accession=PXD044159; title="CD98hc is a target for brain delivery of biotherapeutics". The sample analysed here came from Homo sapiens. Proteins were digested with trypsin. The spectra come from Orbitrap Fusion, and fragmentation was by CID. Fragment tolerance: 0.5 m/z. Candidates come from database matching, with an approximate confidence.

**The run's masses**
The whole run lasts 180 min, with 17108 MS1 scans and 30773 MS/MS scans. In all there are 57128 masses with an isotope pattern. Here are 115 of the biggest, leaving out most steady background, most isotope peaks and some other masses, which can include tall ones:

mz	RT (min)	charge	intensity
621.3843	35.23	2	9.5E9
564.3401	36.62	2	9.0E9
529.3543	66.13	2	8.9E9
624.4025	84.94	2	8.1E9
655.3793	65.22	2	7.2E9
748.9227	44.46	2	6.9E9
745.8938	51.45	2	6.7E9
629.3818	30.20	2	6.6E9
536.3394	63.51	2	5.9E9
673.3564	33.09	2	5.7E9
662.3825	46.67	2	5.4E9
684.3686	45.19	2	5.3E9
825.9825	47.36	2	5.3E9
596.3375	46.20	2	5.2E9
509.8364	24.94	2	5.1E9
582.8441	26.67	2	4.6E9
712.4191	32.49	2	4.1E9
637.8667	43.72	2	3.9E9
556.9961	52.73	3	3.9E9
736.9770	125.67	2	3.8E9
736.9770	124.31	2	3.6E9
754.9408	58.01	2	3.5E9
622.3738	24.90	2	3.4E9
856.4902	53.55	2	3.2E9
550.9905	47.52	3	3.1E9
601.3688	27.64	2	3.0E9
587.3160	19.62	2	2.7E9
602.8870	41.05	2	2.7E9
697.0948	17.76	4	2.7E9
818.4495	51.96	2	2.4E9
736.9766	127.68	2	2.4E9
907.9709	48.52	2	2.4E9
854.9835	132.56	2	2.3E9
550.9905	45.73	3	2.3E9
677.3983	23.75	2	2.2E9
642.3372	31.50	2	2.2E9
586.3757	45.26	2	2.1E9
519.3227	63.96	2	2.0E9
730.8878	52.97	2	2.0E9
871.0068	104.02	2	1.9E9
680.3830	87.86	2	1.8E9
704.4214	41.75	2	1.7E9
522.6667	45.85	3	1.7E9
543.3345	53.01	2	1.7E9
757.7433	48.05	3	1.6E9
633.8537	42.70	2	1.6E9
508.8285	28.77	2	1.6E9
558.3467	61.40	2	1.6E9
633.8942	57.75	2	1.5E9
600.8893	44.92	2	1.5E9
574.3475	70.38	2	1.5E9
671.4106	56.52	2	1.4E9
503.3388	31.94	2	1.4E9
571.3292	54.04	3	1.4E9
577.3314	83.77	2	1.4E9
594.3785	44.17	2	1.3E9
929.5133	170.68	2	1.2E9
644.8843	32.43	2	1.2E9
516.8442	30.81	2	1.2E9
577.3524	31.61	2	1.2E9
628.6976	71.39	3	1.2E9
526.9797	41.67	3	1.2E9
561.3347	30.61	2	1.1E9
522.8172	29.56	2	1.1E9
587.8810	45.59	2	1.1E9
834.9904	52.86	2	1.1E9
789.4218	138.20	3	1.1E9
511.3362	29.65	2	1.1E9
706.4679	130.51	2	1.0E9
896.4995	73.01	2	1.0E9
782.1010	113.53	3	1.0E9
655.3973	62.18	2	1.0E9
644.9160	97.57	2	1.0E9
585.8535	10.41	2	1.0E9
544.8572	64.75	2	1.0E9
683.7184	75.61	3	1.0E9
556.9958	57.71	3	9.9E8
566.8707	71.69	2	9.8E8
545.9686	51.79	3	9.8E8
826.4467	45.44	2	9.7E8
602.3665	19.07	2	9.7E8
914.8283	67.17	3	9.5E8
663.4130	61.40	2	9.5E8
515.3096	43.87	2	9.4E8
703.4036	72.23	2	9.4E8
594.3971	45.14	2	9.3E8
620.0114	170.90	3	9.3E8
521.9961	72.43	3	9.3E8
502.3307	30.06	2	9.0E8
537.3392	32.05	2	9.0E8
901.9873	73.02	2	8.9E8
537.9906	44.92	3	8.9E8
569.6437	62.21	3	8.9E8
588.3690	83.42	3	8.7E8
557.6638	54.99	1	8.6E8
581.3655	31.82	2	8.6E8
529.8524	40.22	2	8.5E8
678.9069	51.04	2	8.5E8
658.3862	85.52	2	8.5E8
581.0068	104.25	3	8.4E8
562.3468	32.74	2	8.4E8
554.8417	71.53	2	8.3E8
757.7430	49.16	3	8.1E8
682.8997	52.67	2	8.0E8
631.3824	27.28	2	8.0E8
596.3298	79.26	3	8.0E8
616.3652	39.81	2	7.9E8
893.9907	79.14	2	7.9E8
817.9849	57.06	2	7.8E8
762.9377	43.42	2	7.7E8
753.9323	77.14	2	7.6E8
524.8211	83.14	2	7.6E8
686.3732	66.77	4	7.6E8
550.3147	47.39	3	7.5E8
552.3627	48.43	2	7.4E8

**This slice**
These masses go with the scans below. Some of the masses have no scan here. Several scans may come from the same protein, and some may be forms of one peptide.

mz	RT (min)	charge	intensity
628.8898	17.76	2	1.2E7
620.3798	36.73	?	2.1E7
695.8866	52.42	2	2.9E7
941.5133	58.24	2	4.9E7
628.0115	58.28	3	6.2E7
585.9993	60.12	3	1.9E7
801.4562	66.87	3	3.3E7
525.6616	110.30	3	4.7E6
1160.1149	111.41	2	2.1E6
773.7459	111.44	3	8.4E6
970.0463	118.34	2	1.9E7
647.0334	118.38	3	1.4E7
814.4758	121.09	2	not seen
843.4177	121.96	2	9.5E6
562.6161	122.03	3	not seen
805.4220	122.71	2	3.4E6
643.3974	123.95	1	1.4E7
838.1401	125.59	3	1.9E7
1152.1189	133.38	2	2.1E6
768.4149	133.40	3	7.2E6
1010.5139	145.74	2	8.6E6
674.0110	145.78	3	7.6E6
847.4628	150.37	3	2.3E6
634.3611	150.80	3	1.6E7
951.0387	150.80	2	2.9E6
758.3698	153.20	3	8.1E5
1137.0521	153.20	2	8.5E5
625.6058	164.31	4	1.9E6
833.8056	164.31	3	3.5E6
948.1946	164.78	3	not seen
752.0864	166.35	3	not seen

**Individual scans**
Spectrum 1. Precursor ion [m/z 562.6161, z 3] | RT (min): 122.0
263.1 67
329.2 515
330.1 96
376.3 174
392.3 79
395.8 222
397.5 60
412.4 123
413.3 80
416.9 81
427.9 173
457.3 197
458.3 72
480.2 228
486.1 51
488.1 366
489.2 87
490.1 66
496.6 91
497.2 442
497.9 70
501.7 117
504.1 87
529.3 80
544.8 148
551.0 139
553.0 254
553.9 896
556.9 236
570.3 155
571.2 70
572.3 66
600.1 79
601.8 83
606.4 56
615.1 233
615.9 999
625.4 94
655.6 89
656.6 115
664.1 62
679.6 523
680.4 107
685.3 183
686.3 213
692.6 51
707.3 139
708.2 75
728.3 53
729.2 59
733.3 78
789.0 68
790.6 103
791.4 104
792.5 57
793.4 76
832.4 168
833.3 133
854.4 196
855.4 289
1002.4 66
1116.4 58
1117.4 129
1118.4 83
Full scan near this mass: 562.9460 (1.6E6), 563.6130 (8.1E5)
Best match: [TMT6plex]-C[Carbamidomethyl]YPGFFDLQPGR
Chance of being right: 99%
Other candidates: n/a
Source protein: Laminin subunit gamma-3 (LAMC3, Q9Y6N6)
Peak assignments: 329.2 y3, 416.9 y7++, 457.3 y4, 458.3 y4 13C, 501.7 b6++, 556.9 precursor-H2O+++, 570.3 y5, 571.2 y5 13C, 606.4 b8-H2O++, 615.1 b8++, 679.6 b9++, 685.3 y6, 707.3 b4, 708.2 b4 13C, 832.4 y7, 854.4 b5, 1116.4 b7

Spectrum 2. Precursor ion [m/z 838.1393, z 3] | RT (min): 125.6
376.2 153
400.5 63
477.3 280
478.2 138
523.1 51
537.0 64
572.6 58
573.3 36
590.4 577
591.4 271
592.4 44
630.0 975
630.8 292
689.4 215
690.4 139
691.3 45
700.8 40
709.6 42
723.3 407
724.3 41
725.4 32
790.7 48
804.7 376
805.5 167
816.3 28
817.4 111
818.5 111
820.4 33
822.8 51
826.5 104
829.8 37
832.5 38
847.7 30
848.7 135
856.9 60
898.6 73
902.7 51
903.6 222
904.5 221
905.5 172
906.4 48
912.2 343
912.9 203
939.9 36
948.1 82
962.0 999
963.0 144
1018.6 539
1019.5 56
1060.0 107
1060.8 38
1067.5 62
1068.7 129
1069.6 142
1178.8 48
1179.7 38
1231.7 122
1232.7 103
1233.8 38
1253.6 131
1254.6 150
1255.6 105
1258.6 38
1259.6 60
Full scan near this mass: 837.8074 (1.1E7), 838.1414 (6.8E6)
Best match: [TMT6plex]-K[TMT6plex]EEN[Deamidated]LADWYSQVITK[TMT6plex]
Chance of being right: 65%
Other candidates: [TMT6plex]-K[TMT6plex]EENLADWYSQ[Deamidated]VITK[TMT6plex] 15%
Source protein: Bifunctional glutamate/proline--tRNA ligase (EPRS1, P07814), if the peptide is right
Peak assignments for the leading candidate: 376.2 y1, 477.3 y2, 590.4 y3, 591.4 y3 13C, 630.0 b7++, 689.4 y4, 723.3 b8++, 804.7 b9++, 817.4 y5 or a3, 848.7 b10++, 903.6 b11-H2O++, 904.5 y6, 912.2 b11++, 962.0 b12++, 1018.6 b13++, 1060.0 b14-H2O++, 1067.5 y7, 1253.6 y8, 1259.6 b7

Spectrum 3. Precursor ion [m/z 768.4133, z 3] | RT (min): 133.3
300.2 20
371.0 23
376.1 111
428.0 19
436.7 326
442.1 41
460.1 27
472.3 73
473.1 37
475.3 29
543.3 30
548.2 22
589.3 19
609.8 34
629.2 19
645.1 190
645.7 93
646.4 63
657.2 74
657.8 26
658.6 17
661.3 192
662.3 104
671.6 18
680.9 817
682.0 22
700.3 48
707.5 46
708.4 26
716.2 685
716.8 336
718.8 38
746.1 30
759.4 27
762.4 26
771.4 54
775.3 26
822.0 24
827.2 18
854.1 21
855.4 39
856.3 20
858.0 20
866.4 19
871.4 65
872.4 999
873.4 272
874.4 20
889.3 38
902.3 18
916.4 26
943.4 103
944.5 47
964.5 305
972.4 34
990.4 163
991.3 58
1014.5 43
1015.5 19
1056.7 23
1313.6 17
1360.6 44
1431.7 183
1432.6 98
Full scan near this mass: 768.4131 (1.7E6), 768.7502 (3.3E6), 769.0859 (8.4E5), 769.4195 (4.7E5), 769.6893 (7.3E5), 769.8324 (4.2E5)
Best match: [TMT6plex]-GGGFLPMTPMAAAPEGNVK[TMT6plex]
Chance of being right: 99%
Other candidates: n/a
Source protein: Inositol 1,4,5-trisphosphate-gated calcium channel ITPR1 (ITPR1, Q14643)
Peak assignments: 376.1 y1, 436.7 y6++, 472.3 y7++, 475.3 y2, 543.3 y9++, 548.2 b4, 589.3 y3, 609.8 b10++, 645.1 b11++, 646.4 y4, 657.2 y11++, 661.3 b5, 662.3 b5 13C, 680.9 b12++, 707.5 b13-H2O++, 716.2 b13++, 775.3 y5, 822.0 y14++, 855.4 y6-NH3, 856.3 y6-NH3 13C, 858.0 b16++, 871.4 b7-H2O, 872.4 y6, 873.4 y6 13C, 889.3 b7, 943.4 y7, 944.5 y7 13C, 964.5 b18++, 972.4 b8-H2O, 990.4 b8, 991.3 b8 13C, 1014.5 y8, 1015.5 y8 13C, 1313.6 y11, 1360.6 b12, 1431.7 b13, 1432.6 b13 13C

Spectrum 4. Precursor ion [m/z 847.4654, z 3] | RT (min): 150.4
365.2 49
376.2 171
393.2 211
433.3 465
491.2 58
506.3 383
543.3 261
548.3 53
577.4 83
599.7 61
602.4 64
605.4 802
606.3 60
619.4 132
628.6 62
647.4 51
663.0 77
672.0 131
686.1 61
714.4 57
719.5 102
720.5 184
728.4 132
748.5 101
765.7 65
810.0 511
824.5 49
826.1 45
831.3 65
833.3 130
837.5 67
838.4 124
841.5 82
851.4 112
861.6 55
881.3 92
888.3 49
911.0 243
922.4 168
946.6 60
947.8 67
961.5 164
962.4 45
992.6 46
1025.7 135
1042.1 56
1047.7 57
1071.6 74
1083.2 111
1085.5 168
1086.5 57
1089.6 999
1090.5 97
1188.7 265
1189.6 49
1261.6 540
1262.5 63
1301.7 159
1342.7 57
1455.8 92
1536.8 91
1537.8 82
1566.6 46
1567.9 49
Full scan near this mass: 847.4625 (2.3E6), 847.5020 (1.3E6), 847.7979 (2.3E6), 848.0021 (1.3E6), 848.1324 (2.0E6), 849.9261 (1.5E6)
Best match: [TMT6plex]-RDLVLSGDLGSLYAMTQDK[TMT6plex]
Chance of being right: 99%
Other candidates: n/a
Source protein: Plexin-B2 (PLXNB2, O15031)
Peak assignments: 376.2 y1, 491.2 y2, 543.3 b8++ or y7++, 602.4 y3-NH3, 619.4 y3, 628.6 b10++, 672.0 y10++ or b11++, 719.5 b12-H2O++ or y11-H2O++, 720.5 y4, 728.4 y11++ or b12++, 810.0 b13++, 833.3 y5-H2O, 841.5 precursor-H2O+++, 851.4 y5, 911.0 b15++, 922.4 y6, 961.5 b16++, 1025.7 b17++, 1083.2 b18++, 1085.5 y7 or b8, 1455.8 b12 or y11

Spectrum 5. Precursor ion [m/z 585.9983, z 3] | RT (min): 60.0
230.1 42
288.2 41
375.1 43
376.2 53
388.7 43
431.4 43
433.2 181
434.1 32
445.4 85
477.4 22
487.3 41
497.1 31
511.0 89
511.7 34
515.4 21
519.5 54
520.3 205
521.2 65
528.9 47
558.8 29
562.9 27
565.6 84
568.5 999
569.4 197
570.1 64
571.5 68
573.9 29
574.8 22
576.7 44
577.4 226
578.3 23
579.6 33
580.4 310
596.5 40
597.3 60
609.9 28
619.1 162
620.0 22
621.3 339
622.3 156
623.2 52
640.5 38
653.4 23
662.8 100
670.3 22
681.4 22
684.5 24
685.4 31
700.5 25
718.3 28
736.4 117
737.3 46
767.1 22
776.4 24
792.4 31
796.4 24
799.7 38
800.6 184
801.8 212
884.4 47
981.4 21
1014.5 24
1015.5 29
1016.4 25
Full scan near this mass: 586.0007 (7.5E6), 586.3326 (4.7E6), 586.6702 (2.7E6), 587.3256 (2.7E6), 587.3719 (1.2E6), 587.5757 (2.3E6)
Best match: [TMT6plex]-RNIYLMDTSGK[TMT6plex]
Chance of being right: 99%
Other candidates: n/a
Source protein: Replication protein A 70 kDa DNA-binding subunit (RPA1, P27694)
Peak assignments: 376.2 y1, 433.2 y2, 445.4 b5++, 511.0 b6++, 520.3 y3, 521.2 y3 13C, 568.5 b7++, 619.1 b8++, 621.3 y4, 622.3 y4 13C, 662.8 b9++, 736.4 y5, 737.3 y5 13C, 776.4 b4

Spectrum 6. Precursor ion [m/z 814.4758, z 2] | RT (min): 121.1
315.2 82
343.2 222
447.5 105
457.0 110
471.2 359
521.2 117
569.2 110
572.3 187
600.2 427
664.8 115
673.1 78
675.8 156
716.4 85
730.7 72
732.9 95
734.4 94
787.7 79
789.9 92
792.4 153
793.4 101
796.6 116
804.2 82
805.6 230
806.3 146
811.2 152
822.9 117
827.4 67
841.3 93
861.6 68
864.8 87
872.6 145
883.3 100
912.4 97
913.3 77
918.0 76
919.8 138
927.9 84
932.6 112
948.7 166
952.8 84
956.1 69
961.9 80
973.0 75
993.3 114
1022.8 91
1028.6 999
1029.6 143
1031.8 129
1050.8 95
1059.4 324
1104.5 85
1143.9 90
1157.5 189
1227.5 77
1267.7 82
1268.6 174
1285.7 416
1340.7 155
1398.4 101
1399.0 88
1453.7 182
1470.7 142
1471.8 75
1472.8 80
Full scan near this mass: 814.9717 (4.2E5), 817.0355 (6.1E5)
Best match: [TMT6plex]-IQEPNTFPAILR
Chance of being right: 95%
Other candidates: n/a
Source protein: N-acetylglucosamine-6-sulfatase (GNS, P15586)
Peak assignments: 315.2 a1, 343.2 b1, 471.2 b2, 569.2 y5, 572.3 a3, 600.2 b3, 716.4 y6, 805.6 precursor-H2O++, 912.4 b6, 1028.6 y9, 1029.6 y9 13C, 1059.4 b7, 1157.5 y10, 1227.5 b9, 1268.6 y11-NH3, 1285.7 y11, 1340.7 b10, 1453.7 b11

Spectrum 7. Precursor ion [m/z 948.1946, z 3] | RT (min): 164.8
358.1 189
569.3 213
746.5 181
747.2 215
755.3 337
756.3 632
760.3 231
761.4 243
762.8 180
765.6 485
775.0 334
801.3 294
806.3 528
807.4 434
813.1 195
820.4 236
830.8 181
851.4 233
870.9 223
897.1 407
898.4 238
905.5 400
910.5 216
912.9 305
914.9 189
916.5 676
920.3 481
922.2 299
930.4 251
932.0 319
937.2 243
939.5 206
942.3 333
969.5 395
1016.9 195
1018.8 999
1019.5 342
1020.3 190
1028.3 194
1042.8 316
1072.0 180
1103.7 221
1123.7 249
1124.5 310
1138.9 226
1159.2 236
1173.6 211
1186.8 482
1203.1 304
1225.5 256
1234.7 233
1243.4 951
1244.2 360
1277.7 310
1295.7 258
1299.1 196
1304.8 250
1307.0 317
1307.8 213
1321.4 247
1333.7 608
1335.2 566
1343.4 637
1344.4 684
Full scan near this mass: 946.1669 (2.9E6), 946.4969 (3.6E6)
Best match: [TMT6plex]-QIGYDVLAEDTITALLHNNRK[TMT6plex]
Chance of being right: 99%
Other candidates: n/a
Source protein: Inositol 1,4,5-trisphosphate-gated calcium channel ITPR1 (ITPR1, Q14643)
Peak assignments: 358.1 b1, 746.5 y11-H2O++, 755.3 y11++, 760.3 y4, 765.6 b12-H2O++, 806.3 b5, 813.1 y12++, 851.4 b14-H2O++, 905.5 b6, 912.9 y14++, 942.3 precursor-H2O+++, 969.5 y15++, 1019.5 y16++, 1123.7 y7, 1186.8 y19++, 1243.4 y20++, 1295.7 y9, 1333.7 b10

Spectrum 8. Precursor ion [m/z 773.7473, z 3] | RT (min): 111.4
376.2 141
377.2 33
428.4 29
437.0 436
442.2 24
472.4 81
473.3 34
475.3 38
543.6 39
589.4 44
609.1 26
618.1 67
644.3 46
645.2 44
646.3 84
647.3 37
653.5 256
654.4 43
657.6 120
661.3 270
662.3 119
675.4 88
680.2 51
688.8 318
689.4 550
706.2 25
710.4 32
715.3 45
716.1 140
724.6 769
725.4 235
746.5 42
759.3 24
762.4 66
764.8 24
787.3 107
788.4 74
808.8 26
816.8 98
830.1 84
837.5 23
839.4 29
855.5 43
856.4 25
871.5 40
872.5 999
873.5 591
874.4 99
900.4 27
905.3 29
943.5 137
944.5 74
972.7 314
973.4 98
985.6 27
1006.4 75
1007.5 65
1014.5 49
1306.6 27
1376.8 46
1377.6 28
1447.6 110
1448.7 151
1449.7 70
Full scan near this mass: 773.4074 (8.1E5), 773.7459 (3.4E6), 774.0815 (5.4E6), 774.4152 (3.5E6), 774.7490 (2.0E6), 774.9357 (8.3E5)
Compared with scan 3, this peptide measures about 16.00 Da heavier. Recurring here: scan 3's y3, y4, y6, y6++, y7, y7++, y8 and y11++. Moved by the same mass, divided by the ion's charge: scan 3's b7 to 905.3, b8 to 1006.4, b11++ to 653.5, b12 to 1376.8, b12++ to 688.8.
Best match: [TMT6plex]-GGGFLPM[Oxidation]TPMAAAPEGNVK[TMT6plex]
Chance of being right: 90%
Other candidates: [TMT6plex]-GGGFLPMTPM[Oxidation]AAAPEGNVK[TMT6plex] 5%
Source protein: Inositol 1,4,5-trisphosphate-gated calcium channel ITPR1 (ITPR1, Q14643)
Peak assignments for the leading candidate: 376.2 y1, 377.2 y1 13C, 437.0 y6++, 472.4 y7++, 475.3 y2, 589.4 y3, 646.3 y4, 647.3 y4 13C, 653.5 b11++, 657.6 y11++, 661.3 b5, 662.3 b5 13C, 688.8 b12++, 715.3 b13-H2O++, 724.6 b13++, 830.1 y14++, 837.5 b15++, 855.5 y6-NH3, 856.4 y6-NH3 13C, 872.5 y6, 873.5 y6 13C, 905.3 b7, 943.5 y7, 944.5 y7 13C, 972.7 b18++, 1006.4 b8, 1014.5 y8, 1376.8 b12, 1377.6 b12 13C, 1447.6 b13

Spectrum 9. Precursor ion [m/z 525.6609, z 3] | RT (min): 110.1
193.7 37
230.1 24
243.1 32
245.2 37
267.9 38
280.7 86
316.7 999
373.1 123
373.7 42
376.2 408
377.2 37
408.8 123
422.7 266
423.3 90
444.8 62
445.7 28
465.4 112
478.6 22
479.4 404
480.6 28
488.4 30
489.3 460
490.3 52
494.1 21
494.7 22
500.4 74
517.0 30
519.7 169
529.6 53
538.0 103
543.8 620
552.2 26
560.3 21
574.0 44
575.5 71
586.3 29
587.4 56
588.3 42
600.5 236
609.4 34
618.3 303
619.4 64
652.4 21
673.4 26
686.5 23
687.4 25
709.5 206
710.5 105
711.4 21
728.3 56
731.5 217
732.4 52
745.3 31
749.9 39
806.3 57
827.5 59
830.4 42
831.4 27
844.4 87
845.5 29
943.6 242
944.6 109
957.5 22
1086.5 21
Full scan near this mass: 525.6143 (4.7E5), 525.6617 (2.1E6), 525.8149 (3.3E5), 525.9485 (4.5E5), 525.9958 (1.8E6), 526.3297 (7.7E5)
Best match: [TMT6plex]-RMDLVLELK[TMT6plex]
Chance of being right: 99%
Other candidates: n/a
Source protein: Inositol 1,4,5-trisphosphate-gated calcium channel ITPR1 (ITPR1, Q14643)
Peak assignments: 193.7 b1++, 245.2 y2++, 316.7 b3++, 373.1 b4++, 376.2 y1, 377.2 y1 13C, 422.7 b5++, 479.4 b6++, 489.3 y2, 490.3 y2 13C, 519.7 precursor-H2O+++, 543.8 b7++, 600.5 b8++, 618.3 y3, 619.4 y3 13C, 728.3 b4-NH3, 731.5 y4, 732.4 y4 13C, 745.3 b4, 827.5 b5-NH3, 830.4 y5, 831.4 y5 13C, 844.4 b5, 845.5 b5 13C, 943.6 y6, 944.6 y6 13C, 957.5 b6, 1086.5 b7

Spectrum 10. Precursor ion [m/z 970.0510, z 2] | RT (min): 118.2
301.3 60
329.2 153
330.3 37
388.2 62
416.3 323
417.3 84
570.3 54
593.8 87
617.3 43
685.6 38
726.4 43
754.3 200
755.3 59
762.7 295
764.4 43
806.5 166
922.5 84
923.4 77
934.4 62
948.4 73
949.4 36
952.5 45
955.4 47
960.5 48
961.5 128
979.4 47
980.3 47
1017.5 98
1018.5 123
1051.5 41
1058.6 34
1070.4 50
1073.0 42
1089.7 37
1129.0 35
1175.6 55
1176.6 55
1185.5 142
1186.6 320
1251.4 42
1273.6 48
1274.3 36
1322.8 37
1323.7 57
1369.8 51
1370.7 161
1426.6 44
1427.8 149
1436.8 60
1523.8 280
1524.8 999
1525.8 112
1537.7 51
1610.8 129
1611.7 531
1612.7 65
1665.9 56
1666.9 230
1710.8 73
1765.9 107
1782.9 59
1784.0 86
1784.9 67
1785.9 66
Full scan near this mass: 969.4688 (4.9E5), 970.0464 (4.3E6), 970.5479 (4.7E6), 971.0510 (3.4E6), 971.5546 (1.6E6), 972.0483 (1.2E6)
Best match: [TMT6plex]-VSPGPSPAGPVFLTEVR
Chance of being right: 90%
Other candidates: n/a
Source protein: Laminin subunit gamma-3 (LAMC3, Q9Y6N6)
Peak assignments: 301.3 a1, 329.2 b1, 388.2 a2, 416.3 b2, 417.3 b2 13C, 570.3 b4, 593.8 y11++, 617.3 y5, 726.4 a6, 754.3 b6, 755.3 b6 13C, 762.7 y15++, 764.4 y6, 922.5 b8, 960.5 y8, 979.4 b9, 1017.5 y9, 1058.6 b10-H2O, 1175.6 b11, 1185.5 y11, 1322.8 b12, 1369.8 y13, 1426.6 y14, 1523.8 y15, 1610.8 y16, 1665.9 b15

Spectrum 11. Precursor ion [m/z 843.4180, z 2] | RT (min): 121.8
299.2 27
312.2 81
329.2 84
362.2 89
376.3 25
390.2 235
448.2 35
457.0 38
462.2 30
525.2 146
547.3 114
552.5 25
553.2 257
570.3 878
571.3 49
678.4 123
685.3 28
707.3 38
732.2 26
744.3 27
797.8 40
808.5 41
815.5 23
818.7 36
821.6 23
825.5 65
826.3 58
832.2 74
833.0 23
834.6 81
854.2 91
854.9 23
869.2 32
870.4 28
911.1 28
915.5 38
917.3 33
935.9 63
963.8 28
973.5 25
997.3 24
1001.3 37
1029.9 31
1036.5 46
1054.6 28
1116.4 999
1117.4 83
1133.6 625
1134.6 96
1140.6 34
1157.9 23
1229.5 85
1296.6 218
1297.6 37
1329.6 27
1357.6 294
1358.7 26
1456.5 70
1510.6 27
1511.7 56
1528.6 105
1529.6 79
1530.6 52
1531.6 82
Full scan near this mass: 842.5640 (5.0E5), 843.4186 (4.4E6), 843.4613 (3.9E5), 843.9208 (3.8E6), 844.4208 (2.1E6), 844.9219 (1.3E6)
Same neutral mass as scan 1, at another charge and at about the same time. The peaks in common include that scan's b4, b5, b7, y3, y5 and y6.
Best match: [TMT6plex]-C[Carbamidomethyl]YPGFFDLQPGR
Chance of being right: 99%
Other candidates: n/a
Source protein: Laminin subunit gamma-3 (LAMC3, Q9Y6N6)
Peak assignments: 312.2 y3-NH3, 329.2 y3, 362.2 a1, 390.2 b1, 525.2 a2, 553.2 b2, 570.3 y5, 571.3 y5 13C, 685.3 y6, 707.3 b4, 834.6 precursor-H2O++, 854.2 b5, 973.5 a6, 1001.3 b6, 1036.5 y9, 1116.4 b7, 1117.4 b7 13C, 1133.6 y10, 1134.6 y10 13C, 1229.5 b8, 1296.6 y11, 1297.6 y11 13C, 1329.6 a9, 1357.6 b9, 1358.7 b9 13C, 1511.7 b11

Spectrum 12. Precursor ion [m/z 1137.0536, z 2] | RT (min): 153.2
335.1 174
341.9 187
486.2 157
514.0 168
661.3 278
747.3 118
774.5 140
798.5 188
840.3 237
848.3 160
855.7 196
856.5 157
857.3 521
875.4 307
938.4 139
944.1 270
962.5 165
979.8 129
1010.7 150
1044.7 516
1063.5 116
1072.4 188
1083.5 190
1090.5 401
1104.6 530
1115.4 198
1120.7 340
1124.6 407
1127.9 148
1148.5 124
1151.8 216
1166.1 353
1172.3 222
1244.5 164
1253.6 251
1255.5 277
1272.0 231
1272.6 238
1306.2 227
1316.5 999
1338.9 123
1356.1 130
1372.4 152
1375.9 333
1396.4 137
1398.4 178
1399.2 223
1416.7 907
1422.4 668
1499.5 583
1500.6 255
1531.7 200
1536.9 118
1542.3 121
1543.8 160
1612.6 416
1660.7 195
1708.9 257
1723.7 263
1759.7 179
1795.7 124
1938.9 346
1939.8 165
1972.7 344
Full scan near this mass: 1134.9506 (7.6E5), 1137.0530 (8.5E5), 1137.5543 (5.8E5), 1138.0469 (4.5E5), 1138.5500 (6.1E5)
Best match: [TMT6plex]-GNIFLTSYQYPFYDC[Carbamidomethyl]R
Chance of being right: 99%
Other candidates: n/a
Source protein: Plexin-B2 (PLXNB2, O15031)
Peak assignments: 335.1 y2, 486.2 a3, 661.3 b4, 774.5 b5, 840.3 y6-NH3, 857.3 y6, 875.4 b6, 962.5 b7, 1127.9 precursor-H2O++, 1148.5 y8, 1253.6 b9, 1398.4 y10, 1416.7 b10, 1499.5 y11, 1500.6 y11 13C, 1612.6 y12, 1660.7 b12, 1759.7 y13, 1938.9 b14, 1939.8 b14 13C

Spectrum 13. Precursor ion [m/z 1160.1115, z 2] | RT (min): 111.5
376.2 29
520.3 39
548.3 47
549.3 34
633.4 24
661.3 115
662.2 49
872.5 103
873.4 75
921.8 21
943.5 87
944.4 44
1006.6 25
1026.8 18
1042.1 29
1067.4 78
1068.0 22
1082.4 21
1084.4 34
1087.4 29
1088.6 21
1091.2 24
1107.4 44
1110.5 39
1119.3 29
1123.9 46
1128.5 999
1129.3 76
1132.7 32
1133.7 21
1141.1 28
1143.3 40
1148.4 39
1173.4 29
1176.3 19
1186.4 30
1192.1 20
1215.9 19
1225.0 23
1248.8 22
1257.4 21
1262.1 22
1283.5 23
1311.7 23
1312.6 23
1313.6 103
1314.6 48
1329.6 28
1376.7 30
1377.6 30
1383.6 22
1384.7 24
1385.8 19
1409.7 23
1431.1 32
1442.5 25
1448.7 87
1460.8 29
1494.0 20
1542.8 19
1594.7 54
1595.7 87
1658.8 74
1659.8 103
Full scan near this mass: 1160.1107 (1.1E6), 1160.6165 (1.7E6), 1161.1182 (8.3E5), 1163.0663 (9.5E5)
The same neutral mass as scan 8, at another charge and at about the same time. A modification may sit on another residue here, which would move the fragments between the two sites. The peaks in common include scan 8's b5, b12, y1, y6 and y7.
Best match: [TMT6plex]-GGGFLPMTPM[Oxidation]AAAPEGNVK[TMT6plex]
Chance of being right: 60%
Other candidates: [TMT6plex]-GGGFLPM[Oxidation]TPMAAAPEGNVK[TMT6plex] 30%
Source protein: Inositol 1,4,5-trisphosphate-gated calcium channel ITPR1 (ITPR1, Q14643)
Peak assignments for the leading candidate: 376.2 y1, 520.3 a4, 548.3 b4, 633.4 a5, 661.3 b5, 662.2 b5 13C, 872.5 y6, 943.5 y7, 944.4 y7 13C, 1087.4 b9, 1311.7 y11-H2O, 1329.6 y11, 1376.7 b12, 1377.6 b12 13C, 1658.8 y14

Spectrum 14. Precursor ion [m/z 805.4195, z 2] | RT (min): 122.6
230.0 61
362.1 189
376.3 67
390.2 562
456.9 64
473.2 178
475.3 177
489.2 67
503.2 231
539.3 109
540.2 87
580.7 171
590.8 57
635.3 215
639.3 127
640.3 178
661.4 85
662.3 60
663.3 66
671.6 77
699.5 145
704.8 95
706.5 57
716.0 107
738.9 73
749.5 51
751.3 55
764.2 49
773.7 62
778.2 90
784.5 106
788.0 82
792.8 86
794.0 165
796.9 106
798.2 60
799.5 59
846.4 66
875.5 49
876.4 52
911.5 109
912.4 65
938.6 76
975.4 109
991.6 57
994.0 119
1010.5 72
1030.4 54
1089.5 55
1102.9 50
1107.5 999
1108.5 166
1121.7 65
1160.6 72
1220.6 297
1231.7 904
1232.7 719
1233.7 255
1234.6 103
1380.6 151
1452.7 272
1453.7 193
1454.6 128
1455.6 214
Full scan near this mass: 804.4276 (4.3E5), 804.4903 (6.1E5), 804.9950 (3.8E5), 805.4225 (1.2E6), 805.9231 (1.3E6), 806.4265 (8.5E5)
Best match: [TMT6plex]-C[Carbamidomethyl]LPVFENAAFGR
Chance of being right: 99%
Other candidates: n/a
Source protein: Laminin subunit gamma-3 (LAMC3, Q9Y6N6)
Peak assignments: 362.1 a1 or y3-NH3, 390.2 b1, 475.3 a2, 503.2 b2, 635.3 y6, 699.5 b4, 764.2 y7, 846.4 b5, 911.5 y8, 912.4 y8 13C, 975.4 b6, 1010.5 y9, 1107.5 y10, 1108.5 y10 13C, 1160.6 b8, 1220.6 y11, 1231.7 b9, 1232.7 b9 13C

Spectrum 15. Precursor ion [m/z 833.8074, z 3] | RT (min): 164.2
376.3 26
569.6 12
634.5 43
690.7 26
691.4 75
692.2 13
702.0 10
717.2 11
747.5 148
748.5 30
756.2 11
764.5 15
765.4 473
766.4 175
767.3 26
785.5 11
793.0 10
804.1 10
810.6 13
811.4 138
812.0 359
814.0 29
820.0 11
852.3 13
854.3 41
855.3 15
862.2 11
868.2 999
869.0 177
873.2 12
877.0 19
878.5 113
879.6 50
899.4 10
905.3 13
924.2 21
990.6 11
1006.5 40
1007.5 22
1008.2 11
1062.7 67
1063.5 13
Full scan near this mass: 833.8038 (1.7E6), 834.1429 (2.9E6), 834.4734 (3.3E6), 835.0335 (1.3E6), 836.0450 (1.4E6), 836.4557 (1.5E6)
Best match: [TMT6plex]-NM[Oxidation]GAHAVVLELLQIPYEK[TMT6plex]
Chance of being right: 90%
Other candidates: n/a
Source protein: Inositol 1,4,5-trisphosphate-gated calcium channel ITPR1 (ITPR1, Q14643)
Peak assignments: 376.3 y1, 634.5 b10++, 691.4 b11++, 747.5 b12++, 765.4 y4, 766.4 y4 13C, 811.4 b13++, 868.2 b14++, 878.5 y5, 879.6 y5 13C, 1006.5 y6, 1062.7 b17++

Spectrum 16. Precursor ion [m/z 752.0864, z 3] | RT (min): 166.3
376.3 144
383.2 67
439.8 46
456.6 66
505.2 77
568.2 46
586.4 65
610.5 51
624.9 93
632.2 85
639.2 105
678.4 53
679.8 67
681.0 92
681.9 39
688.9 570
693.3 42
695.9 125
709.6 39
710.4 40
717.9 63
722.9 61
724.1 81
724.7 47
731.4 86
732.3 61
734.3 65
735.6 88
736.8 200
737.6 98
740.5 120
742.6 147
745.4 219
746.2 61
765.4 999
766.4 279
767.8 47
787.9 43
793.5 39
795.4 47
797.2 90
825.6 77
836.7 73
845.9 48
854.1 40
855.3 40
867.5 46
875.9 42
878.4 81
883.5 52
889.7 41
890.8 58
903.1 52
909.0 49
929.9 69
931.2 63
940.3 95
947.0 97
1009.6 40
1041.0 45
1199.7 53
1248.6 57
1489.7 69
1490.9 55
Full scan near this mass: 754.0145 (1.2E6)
Relative to scan 15, this peptide measures about 245.16 Da lighter. Shared peaks include scan 15's y1, y4 and y5. Shifted by that mass, divided by the ion's charge: scan 15's b12++ to 624.9, b13++ to 688.9, b14++ to 745.4, b17++ to 940.3.
Best match: NMGAHAVVLELLQIPYEK[TMT6plex]
Chance of being right: 99%
Other candidates: n/a
Source protein: Inositol 1,4,5-trisphosphate-gated calcium channel ITPR1 (ITPR1, Q14643)
Peak assignments: 376.3 y1, 383.2 y4++, 439.8 y5++, 505.2 y2, 568.2 b11++, 624.9 b12++, 688.9 b13++, 736.8 b14-NH3++ or b14-H2O++, 745.4 b14++, 765.4 y4, 766.4 y4 13C, 878.4 y5, 940.3 b17++, 1248.6 b12, 1489.7 b14, 1490.9 b14 13C

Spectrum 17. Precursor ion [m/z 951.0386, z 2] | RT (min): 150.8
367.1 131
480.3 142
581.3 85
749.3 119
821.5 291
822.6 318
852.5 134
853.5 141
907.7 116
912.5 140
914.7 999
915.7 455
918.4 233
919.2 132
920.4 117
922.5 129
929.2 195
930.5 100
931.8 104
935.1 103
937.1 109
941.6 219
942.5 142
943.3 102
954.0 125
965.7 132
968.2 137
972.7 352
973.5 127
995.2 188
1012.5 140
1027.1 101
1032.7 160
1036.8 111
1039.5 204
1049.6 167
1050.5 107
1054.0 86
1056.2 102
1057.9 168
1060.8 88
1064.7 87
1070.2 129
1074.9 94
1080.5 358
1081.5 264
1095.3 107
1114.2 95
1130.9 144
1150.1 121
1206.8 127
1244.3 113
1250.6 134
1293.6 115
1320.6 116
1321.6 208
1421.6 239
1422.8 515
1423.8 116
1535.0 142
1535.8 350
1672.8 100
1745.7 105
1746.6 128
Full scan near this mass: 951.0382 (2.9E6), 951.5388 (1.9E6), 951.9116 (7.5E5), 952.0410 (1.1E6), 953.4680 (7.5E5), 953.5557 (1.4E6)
Best match: [TMT6plex]-HITAAEIDTFVSLVR
Chance of being right: 90%
Other candidates: n/a
Source protein: Inositol 1,4,5-trisphosphate-gated calcium channel ITPR1 (ITPR1, Q14643)
Peak assignments: 367.1 b1, 480.3 b2, 581.3 b3, 821.5 y7, 852.5 b6, 965.7 b7, 1032.7 y9-NH3, 1049.6 y9, 1050.5 y9 13C, 1080.5 b8, 1081.5 b8 13C, 1320.6 y12, 1421.6 y13, 1535.0 y14

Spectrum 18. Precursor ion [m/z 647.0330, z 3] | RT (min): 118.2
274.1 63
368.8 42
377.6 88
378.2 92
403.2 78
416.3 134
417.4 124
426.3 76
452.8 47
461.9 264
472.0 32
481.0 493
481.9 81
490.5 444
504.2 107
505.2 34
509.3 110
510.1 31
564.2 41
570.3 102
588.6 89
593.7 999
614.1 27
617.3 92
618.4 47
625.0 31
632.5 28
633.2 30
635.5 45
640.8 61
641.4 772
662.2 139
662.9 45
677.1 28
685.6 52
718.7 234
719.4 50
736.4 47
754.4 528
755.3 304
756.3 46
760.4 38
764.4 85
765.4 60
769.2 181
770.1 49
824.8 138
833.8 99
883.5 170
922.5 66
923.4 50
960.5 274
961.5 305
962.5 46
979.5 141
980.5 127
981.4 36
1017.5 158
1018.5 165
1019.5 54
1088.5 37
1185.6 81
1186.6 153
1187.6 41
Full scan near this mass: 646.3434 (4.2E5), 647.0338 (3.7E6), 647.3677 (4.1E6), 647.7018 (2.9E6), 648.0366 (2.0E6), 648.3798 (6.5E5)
Same neutral mass as scan 10, at another charge and at about the same time. The peaks in common include that scan's b8, b9, y5, y6, y8, y9, y11 and y11++.
Best match: [TMT6plex]-VSPGPSPAGPVFLTEVR
Chance of being right: 99%
Other candidates: n/a
Source protein: Laminin subunit gamma-3 (LAMC3, Q9Y6N6)
Peak assignments: 274.1 y2, 403.2 y3, 416.3 b2, 452.8 b8-H2O++, 461.9 b8++, 481.0 y8++, 490.5 b9++, 504.2 y4, 505.2 y4 13C, 509.3 y9++, 570.3 b4, 588.6 b11++, 593.7 y11++, 617.3 y5, 618.4 y5 13C, 662.2 b12++, 685.6 y13++, 718.7 b13++, 736.4 b6-H2O, 754.4 b6, 755.3 b6 13C, 764.4 y6, 769.2 b14++, 833.8 b15++, 883.5 b16++, 922.5 b8, 960.5 y8, 961.5 b9-H2O, 962.5 b9-H2O 13C, 979.5 b9, 1017.5 y9, 1088.5 y10, 1185.6 y11

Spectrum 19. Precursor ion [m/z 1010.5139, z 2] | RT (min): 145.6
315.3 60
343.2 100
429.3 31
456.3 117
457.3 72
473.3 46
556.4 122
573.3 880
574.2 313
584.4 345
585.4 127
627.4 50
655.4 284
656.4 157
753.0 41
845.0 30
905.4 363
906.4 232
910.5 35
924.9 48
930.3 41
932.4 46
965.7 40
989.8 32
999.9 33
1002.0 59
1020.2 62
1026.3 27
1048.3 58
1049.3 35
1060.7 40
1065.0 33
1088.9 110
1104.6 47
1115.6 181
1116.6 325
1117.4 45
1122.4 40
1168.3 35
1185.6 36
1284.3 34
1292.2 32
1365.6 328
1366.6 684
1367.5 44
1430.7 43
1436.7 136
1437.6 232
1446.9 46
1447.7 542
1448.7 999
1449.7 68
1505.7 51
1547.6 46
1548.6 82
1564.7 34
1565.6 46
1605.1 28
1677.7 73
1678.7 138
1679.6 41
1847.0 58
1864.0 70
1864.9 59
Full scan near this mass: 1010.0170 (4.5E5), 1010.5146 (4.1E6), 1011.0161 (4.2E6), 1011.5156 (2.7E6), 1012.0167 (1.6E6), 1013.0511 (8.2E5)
Best match: [TMT6plex]-LLQAPFTDC[Carbamidomethyl]GDGPMLR
Chance of being right: 90%
Other candidates: n/a
Source protein: Inositol 1,4,5-trisphosphate-gated calcium channel ITPR1 (ITPR1, Q14643)
Peak assignments: 315.3 a1, 343.2 b1, 456.3 b2, 556.4 a3, 573.3 y5, 574.2 y5 13C, 584.4 b3, 585.4 b3 13C, 627.4 a4, 655.4 b4, 656.4 b4 13C, 905.4 y8, 906.4 y8 13C, 1115.6 b8, 1365.6 y12, 1430.7 b11-NH3, 1436.7 y13, 1447.7 b11, 1547.6 y14-NH3, 1564.7 y14, 1677.7 y15

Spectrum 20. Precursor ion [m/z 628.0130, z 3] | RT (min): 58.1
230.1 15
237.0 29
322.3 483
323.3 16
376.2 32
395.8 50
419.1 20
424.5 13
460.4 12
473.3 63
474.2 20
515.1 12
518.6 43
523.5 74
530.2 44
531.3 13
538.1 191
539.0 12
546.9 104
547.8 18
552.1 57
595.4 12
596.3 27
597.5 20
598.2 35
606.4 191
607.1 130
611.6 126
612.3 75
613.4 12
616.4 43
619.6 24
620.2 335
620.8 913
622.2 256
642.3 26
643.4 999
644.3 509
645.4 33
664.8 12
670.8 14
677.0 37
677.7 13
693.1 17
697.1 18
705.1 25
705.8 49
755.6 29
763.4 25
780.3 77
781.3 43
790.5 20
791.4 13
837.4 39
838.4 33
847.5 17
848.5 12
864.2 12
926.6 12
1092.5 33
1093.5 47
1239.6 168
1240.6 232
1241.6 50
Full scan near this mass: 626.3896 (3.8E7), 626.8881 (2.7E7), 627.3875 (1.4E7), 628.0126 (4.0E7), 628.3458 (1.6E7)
Best match: [TMT6plex]-GPNGPQGPTGFP[Oxidation]GPK[TMT6plex]
Chance of being right: 90%
Other candidates: n/a
Source protein: Collagen alpha-1(V) chain (COL5A1, P20908)
Peak assignments: 322.3 y4++, 376.2 y1, 395.8 y5++, 473.3 y2, 474.2 y2 13C, 523.5 y8++, 530.2 y3, 531.3 y3 13C, 546.9 b10++, 607.1 y10-H2O++ or y10-NH3++, 611.6 b11-H2O++ or b11-NH3++, 620.2 b11++, 622.2 precursor-H2O+++, 643.4 y4, 644.3 y4 13C, 677.0 b12++, 763.4 b6-NH3, 780.3 b6, 781.3 b6 13C, 837.4 b7, 1092.5 b10, 1239.6 b11

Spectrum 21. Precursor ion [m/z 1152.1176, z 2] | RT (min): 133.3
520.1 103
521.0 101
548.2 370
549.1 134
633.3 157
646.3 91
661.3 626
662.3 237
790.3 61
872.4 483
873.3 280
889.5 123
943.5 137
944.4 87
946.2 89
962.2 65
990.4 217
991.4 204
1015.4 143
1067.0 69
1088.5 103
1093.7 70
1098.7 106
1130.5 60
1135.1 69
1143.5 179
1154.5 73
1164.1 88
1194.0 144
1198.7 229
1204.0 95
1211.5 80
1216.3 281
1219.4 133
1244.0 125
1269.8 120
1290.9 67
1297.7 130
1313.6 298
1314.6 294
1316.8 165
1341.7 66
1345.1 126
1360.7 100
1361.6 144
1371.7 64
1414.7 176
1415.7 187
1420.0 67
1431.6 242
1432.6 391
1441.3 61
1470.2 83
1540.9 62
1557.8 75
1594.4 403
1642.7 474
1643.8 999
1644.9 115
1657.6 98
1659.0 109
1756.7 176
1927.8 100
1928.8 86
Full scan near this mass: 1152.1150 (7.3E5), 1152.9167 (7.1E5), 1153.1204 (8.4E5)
Same neutral mass as scan 3, at another charge and at about the same time. Shared peaks include scan 3's b7, b8, b12, b13, y4, y6, y7 and y11.
Best match: [TMT6plex]-GGGFLPMTPMAAAPEGNVK[TMT6plex]
Chance of being right: 99%
Other candidates: n/a
Source protein: Inositol 1,4,5-trisphosphate-gated calcium channel ITPR1 (ITPR1, Q14643)
Peak assignments: 548.2 b4, 549.1 b4 13C, 633.3 a5, 646.3 y4, 661.3 b5, 662.3 b5 13C, 872.4 y6, 873.3 y6 13C, 889.5 b7, 943.5 y7, 944.4 y7 13C, 990.4 b8, 1313.6 y11, 1314.6 y11 13C, 1360.7 b12, 1414.7 y12, 1415.7 y12 13C, 1431.6 b13, 1642.7 y14, 1657.6 b15, 1927.8 b18, 1928.8 b18 13C

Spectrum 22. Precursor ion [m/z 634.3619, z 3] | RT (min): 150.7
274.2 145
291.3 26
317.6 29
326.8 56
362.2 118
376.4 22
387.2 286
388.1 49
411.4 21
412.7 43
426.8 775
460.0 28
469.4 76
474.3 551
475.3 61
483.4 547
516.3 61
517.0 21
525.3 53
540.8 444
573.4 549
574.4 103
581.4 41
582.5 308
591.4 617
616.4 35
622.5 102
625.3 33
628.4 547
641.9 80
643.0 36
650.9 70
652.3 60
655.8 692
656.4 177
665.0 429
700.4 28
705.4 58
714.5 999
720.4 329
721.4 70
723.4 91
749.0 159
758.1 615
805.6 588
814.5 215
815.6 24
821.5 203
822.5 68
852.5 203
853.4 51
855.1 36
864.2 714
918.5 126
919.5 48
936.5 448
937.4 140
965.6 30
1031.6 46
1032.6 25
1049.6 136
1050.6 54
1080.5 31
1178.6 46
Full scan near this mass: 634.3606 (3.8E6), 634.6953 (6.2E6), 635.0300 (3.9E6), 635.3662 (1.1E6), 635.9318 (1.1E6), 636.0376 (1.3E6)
The same neutral mass as scan 17, in a different charge state and at about the same time. The peaks in common include that scan's b3, b6, b7, b8, y7 and y9.
Best match: [TMT6plex]-HITAAEIDTFVSLVR
Chance of being right: 99%
Other candidates: n/a
Source protein: Inositol 1,4,5-trisphosphate-gated calcium channel ITPR1 (ITPR1, Q14643)
Peak assignments: 274.2 y2, 291.3 b3++, 326.8 b4++, 362.2 b5++, 387.2 y3, 388.1 y3 13C, 411.4 y7++, 426.8 b6++, 474.3 y4, 475.3 y4 13C, 483.4 b7++, 516.3 y9-H2O++, 525.3 y9++, 540.8 b8++, 573.4 y5, 574.4 y5 13C, 581.4 b3, 582.5 b9-H2O++, 591.4 b9++, 616.4 y11-H2O++, 625.3 y11++, 628.4 precursor-H2O+++, 655.8 b10-H2O++, 665.0 b10++, 714.5 b11++, 720.4 y6, 721.4 y6 13C, 723.4 b5, 749.0 b12-H2O++, 758.1 b12++, 805.6 b13-H2O++, 814.5 b13++, 821.5 y7, 822.5 y7 13C, 852.5 b6, 853.4 b6 13C, 855.1 b14-H2O++, 864.2 b14++, 918.5 y8-H2O, 936.5 y8, 937.4 y8 13C, 965.6 b7, 1031.6 y9-H2O, 1049.6 y9, 1050.6 y9 13C, 1080.5 b8, 1178.6 y10

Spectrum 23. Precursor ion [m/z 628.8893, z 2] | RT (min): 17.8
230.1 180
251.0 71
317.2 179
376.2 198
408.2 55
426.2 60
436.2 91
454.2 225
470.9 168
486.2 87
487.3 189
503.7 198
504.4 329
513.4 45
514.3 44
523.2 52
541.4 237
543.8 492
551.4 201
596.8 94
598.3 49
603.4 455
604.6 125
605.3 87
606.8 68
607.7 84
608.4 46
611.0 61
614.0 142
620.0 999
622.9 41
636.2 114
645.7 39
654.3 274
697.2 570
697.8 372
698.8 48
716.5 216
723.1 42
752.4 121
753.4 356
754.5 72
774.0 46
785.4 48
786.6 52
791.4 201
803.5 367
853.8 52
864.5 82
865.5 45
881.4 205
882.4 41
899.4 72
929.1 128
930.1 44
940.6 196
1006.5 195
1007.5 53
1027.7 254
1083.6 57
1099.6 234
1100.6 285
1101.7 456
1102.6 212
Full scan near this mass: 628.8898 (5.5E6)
Best match: [TMT6plex]-SHSIVQK[TMT6plex]
Chance of being right: 99%
Other candidates: n/a
Source protein: Inositol 1,4,5-trisphosphate-gated calcium channel ITPR1 (ITPR1, Q14643)
Peak assignments: 317.2 b1, 376.2 y1, 426.2 a2, 436.2 b2-H2O, 454.2 b2, 470.9 y6++, 486.2 y2-H2O, 487.3 y2-NH3, 504.4 y2, 513.4 a3, 523.2 b3-H2O, 541.4 b3, 603.4 y3, 604.6 y3 13C, 620.0 precursor-H2O++, 654.3 b4, 716.5 y4, 753.4 b5, 754.5 b5 13C, 785.4 y5-H2O, 786.6 y5-NH3, 803.5 y5, 864.5 b6-NH3, 865.5 b6-NH3 13C, 881.4 b6, 882.4 b6 13C, 940.6 y6

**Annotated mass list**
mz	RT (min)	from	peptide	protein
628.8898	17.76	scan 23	[TMT6plex]-SHSIVQK[TMT6plex]	ITPR1
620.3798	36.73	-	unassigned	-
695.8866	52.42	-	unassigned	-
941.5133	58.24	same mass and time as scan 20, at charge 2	[TMT6plex]-GPNGPQGPTGFP[Oxidation]GPK[TMT6plex]	COL5A1
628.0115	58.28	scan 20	[TMT6plex]-GPNGPQGPTGFP[Oxidation]GPK[TMT6plex]	COL5A1
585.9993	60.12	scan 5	[TMT6plex]-RNIYLMDTSGK[TMT6plex]	RPA1
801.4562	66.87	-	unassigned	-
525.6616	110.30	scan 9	[TMT6plex]-RMDLVLELK[TMT6plex]	ITPR1
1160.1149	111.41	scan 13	[TMT6plex]-GGGFLPMTPM[Oxidation]AAAPEGNVK[TMT6plex] (site uncertain)	ITPR1
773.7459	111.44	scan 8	[TMT6plex]-GGGFLPM[Oxidation]TPMAAAPEGNVK[TMT6plex] (site uncertain)	ITPR1
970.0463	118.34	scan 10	[TMT6plex]-VSPGPSPAGPVFLTEVR	LAMC3
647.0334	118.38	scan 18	[TMT6plex]-VSPGPSPAGPVFLTEVR	LAMC3
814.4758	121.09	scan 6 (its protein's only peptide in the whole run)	[TMT6plex]-IQEPNTFPAILR	GNS (rests on one peptide)
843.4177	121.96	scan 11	[TMT6plex]-C[Carbamidomethyl]YPGFFDLQPGR	LAMC3
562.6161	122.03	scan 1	[TMT6plex]-C[Carbamidomethyl]YPGFFDLQPGR	LAMC3
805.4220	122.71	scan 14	[TMT6plex]-C[Carbamidomethyl]LPVFENAAFGR	LAMC3
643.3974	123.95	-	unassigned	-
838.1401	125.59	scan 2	[TMT6plex]-K[TMT6plex]EEN[Deamidated]LADWYSQVITK[TMT6plex] (uncertain)	EPRS1, if the peptide is right
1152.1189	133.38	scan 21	[TMT6plex]-GGGFLPMTPMAAAPEGNVK[TMT6plex]	ITPR1
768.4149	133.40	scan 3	[TMT6plex]-GGGFLPMTPMAAAPEGNVK[TMT6plex]	ITPR1
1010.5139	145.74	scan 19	[TMT6plex]-LLQAPFTDC[Carbamidomethyl]GDGPMLR	ITPR1
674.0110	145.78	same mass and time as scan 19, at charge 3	[TMT6plex]-LLQAPFTDC[Carbamidomethyl]GDGPMLR	ITPR1
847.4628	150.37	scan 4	[TMT6plex]-RDLVLSGDLGSLYAMTQDK[TMT6plex]	PLXNB2
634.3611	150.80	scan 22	[TMT6plex]-HITAAEIDTFVSLVR	ITPR1
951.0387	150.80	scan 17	[TMT6plex]-HITAAEIDTFVSLVR	ITPR1
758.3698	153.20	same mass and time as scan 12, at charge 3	[TMT6plex]-GNIFLTSYQYPFYDC[Carbamidomethyl]R	PLXNB2
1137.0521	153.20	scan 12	[TMT6plex]-GNIFLTSYQYPFYDC[Carbamidomethyl]R	PLXNB2
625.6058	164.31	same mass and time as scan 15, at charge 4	[TMT6plex]-NM[Oxidation]GAHAVVLELLQIPYEK[TMT6plex]	ITPR1
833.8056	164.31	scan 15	[TMT6plex]-NM[Oxidation]GAHAVVLELLQIPYEK[TMT6plex]	ITPR1
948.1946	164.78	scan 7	[TMT6plex]-QIGYDVLAEDTITALLHNNRK[TMT6plex]	ITPR1
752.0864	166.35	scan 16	NMGAHAVVLELLQIPYEK[TMT6plex]	ITPR1

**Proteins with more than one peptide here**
- Scans 1, 10, 11, 14 and 18: 3 peptides of Laminin subunit gamma-3 (LAMC3, Q9Y6N6). These scans cover residues 35-46, 639-655 and 901-912 of its 1575 residues.
- Scans 3, 7, 8, 9, 13, 15, 16, 17, 19, 21, 22 and 23: 7 peptides of Inositol 1,4,5-trisphosphate-gated calcium channel ITPR1 (ITPR1, Q14643). These scans cover residues 522-537, 584-604, 609-623, 948-966, 1217-1234, 1575-1581 and 2089-2097 of its 2758 residues.
- Scans 4 and 12: 2 peptides of Plexin-B2 (PLXNB2, O15031). These scans cover residues 442-460 and 601-616 of its 1838 residues.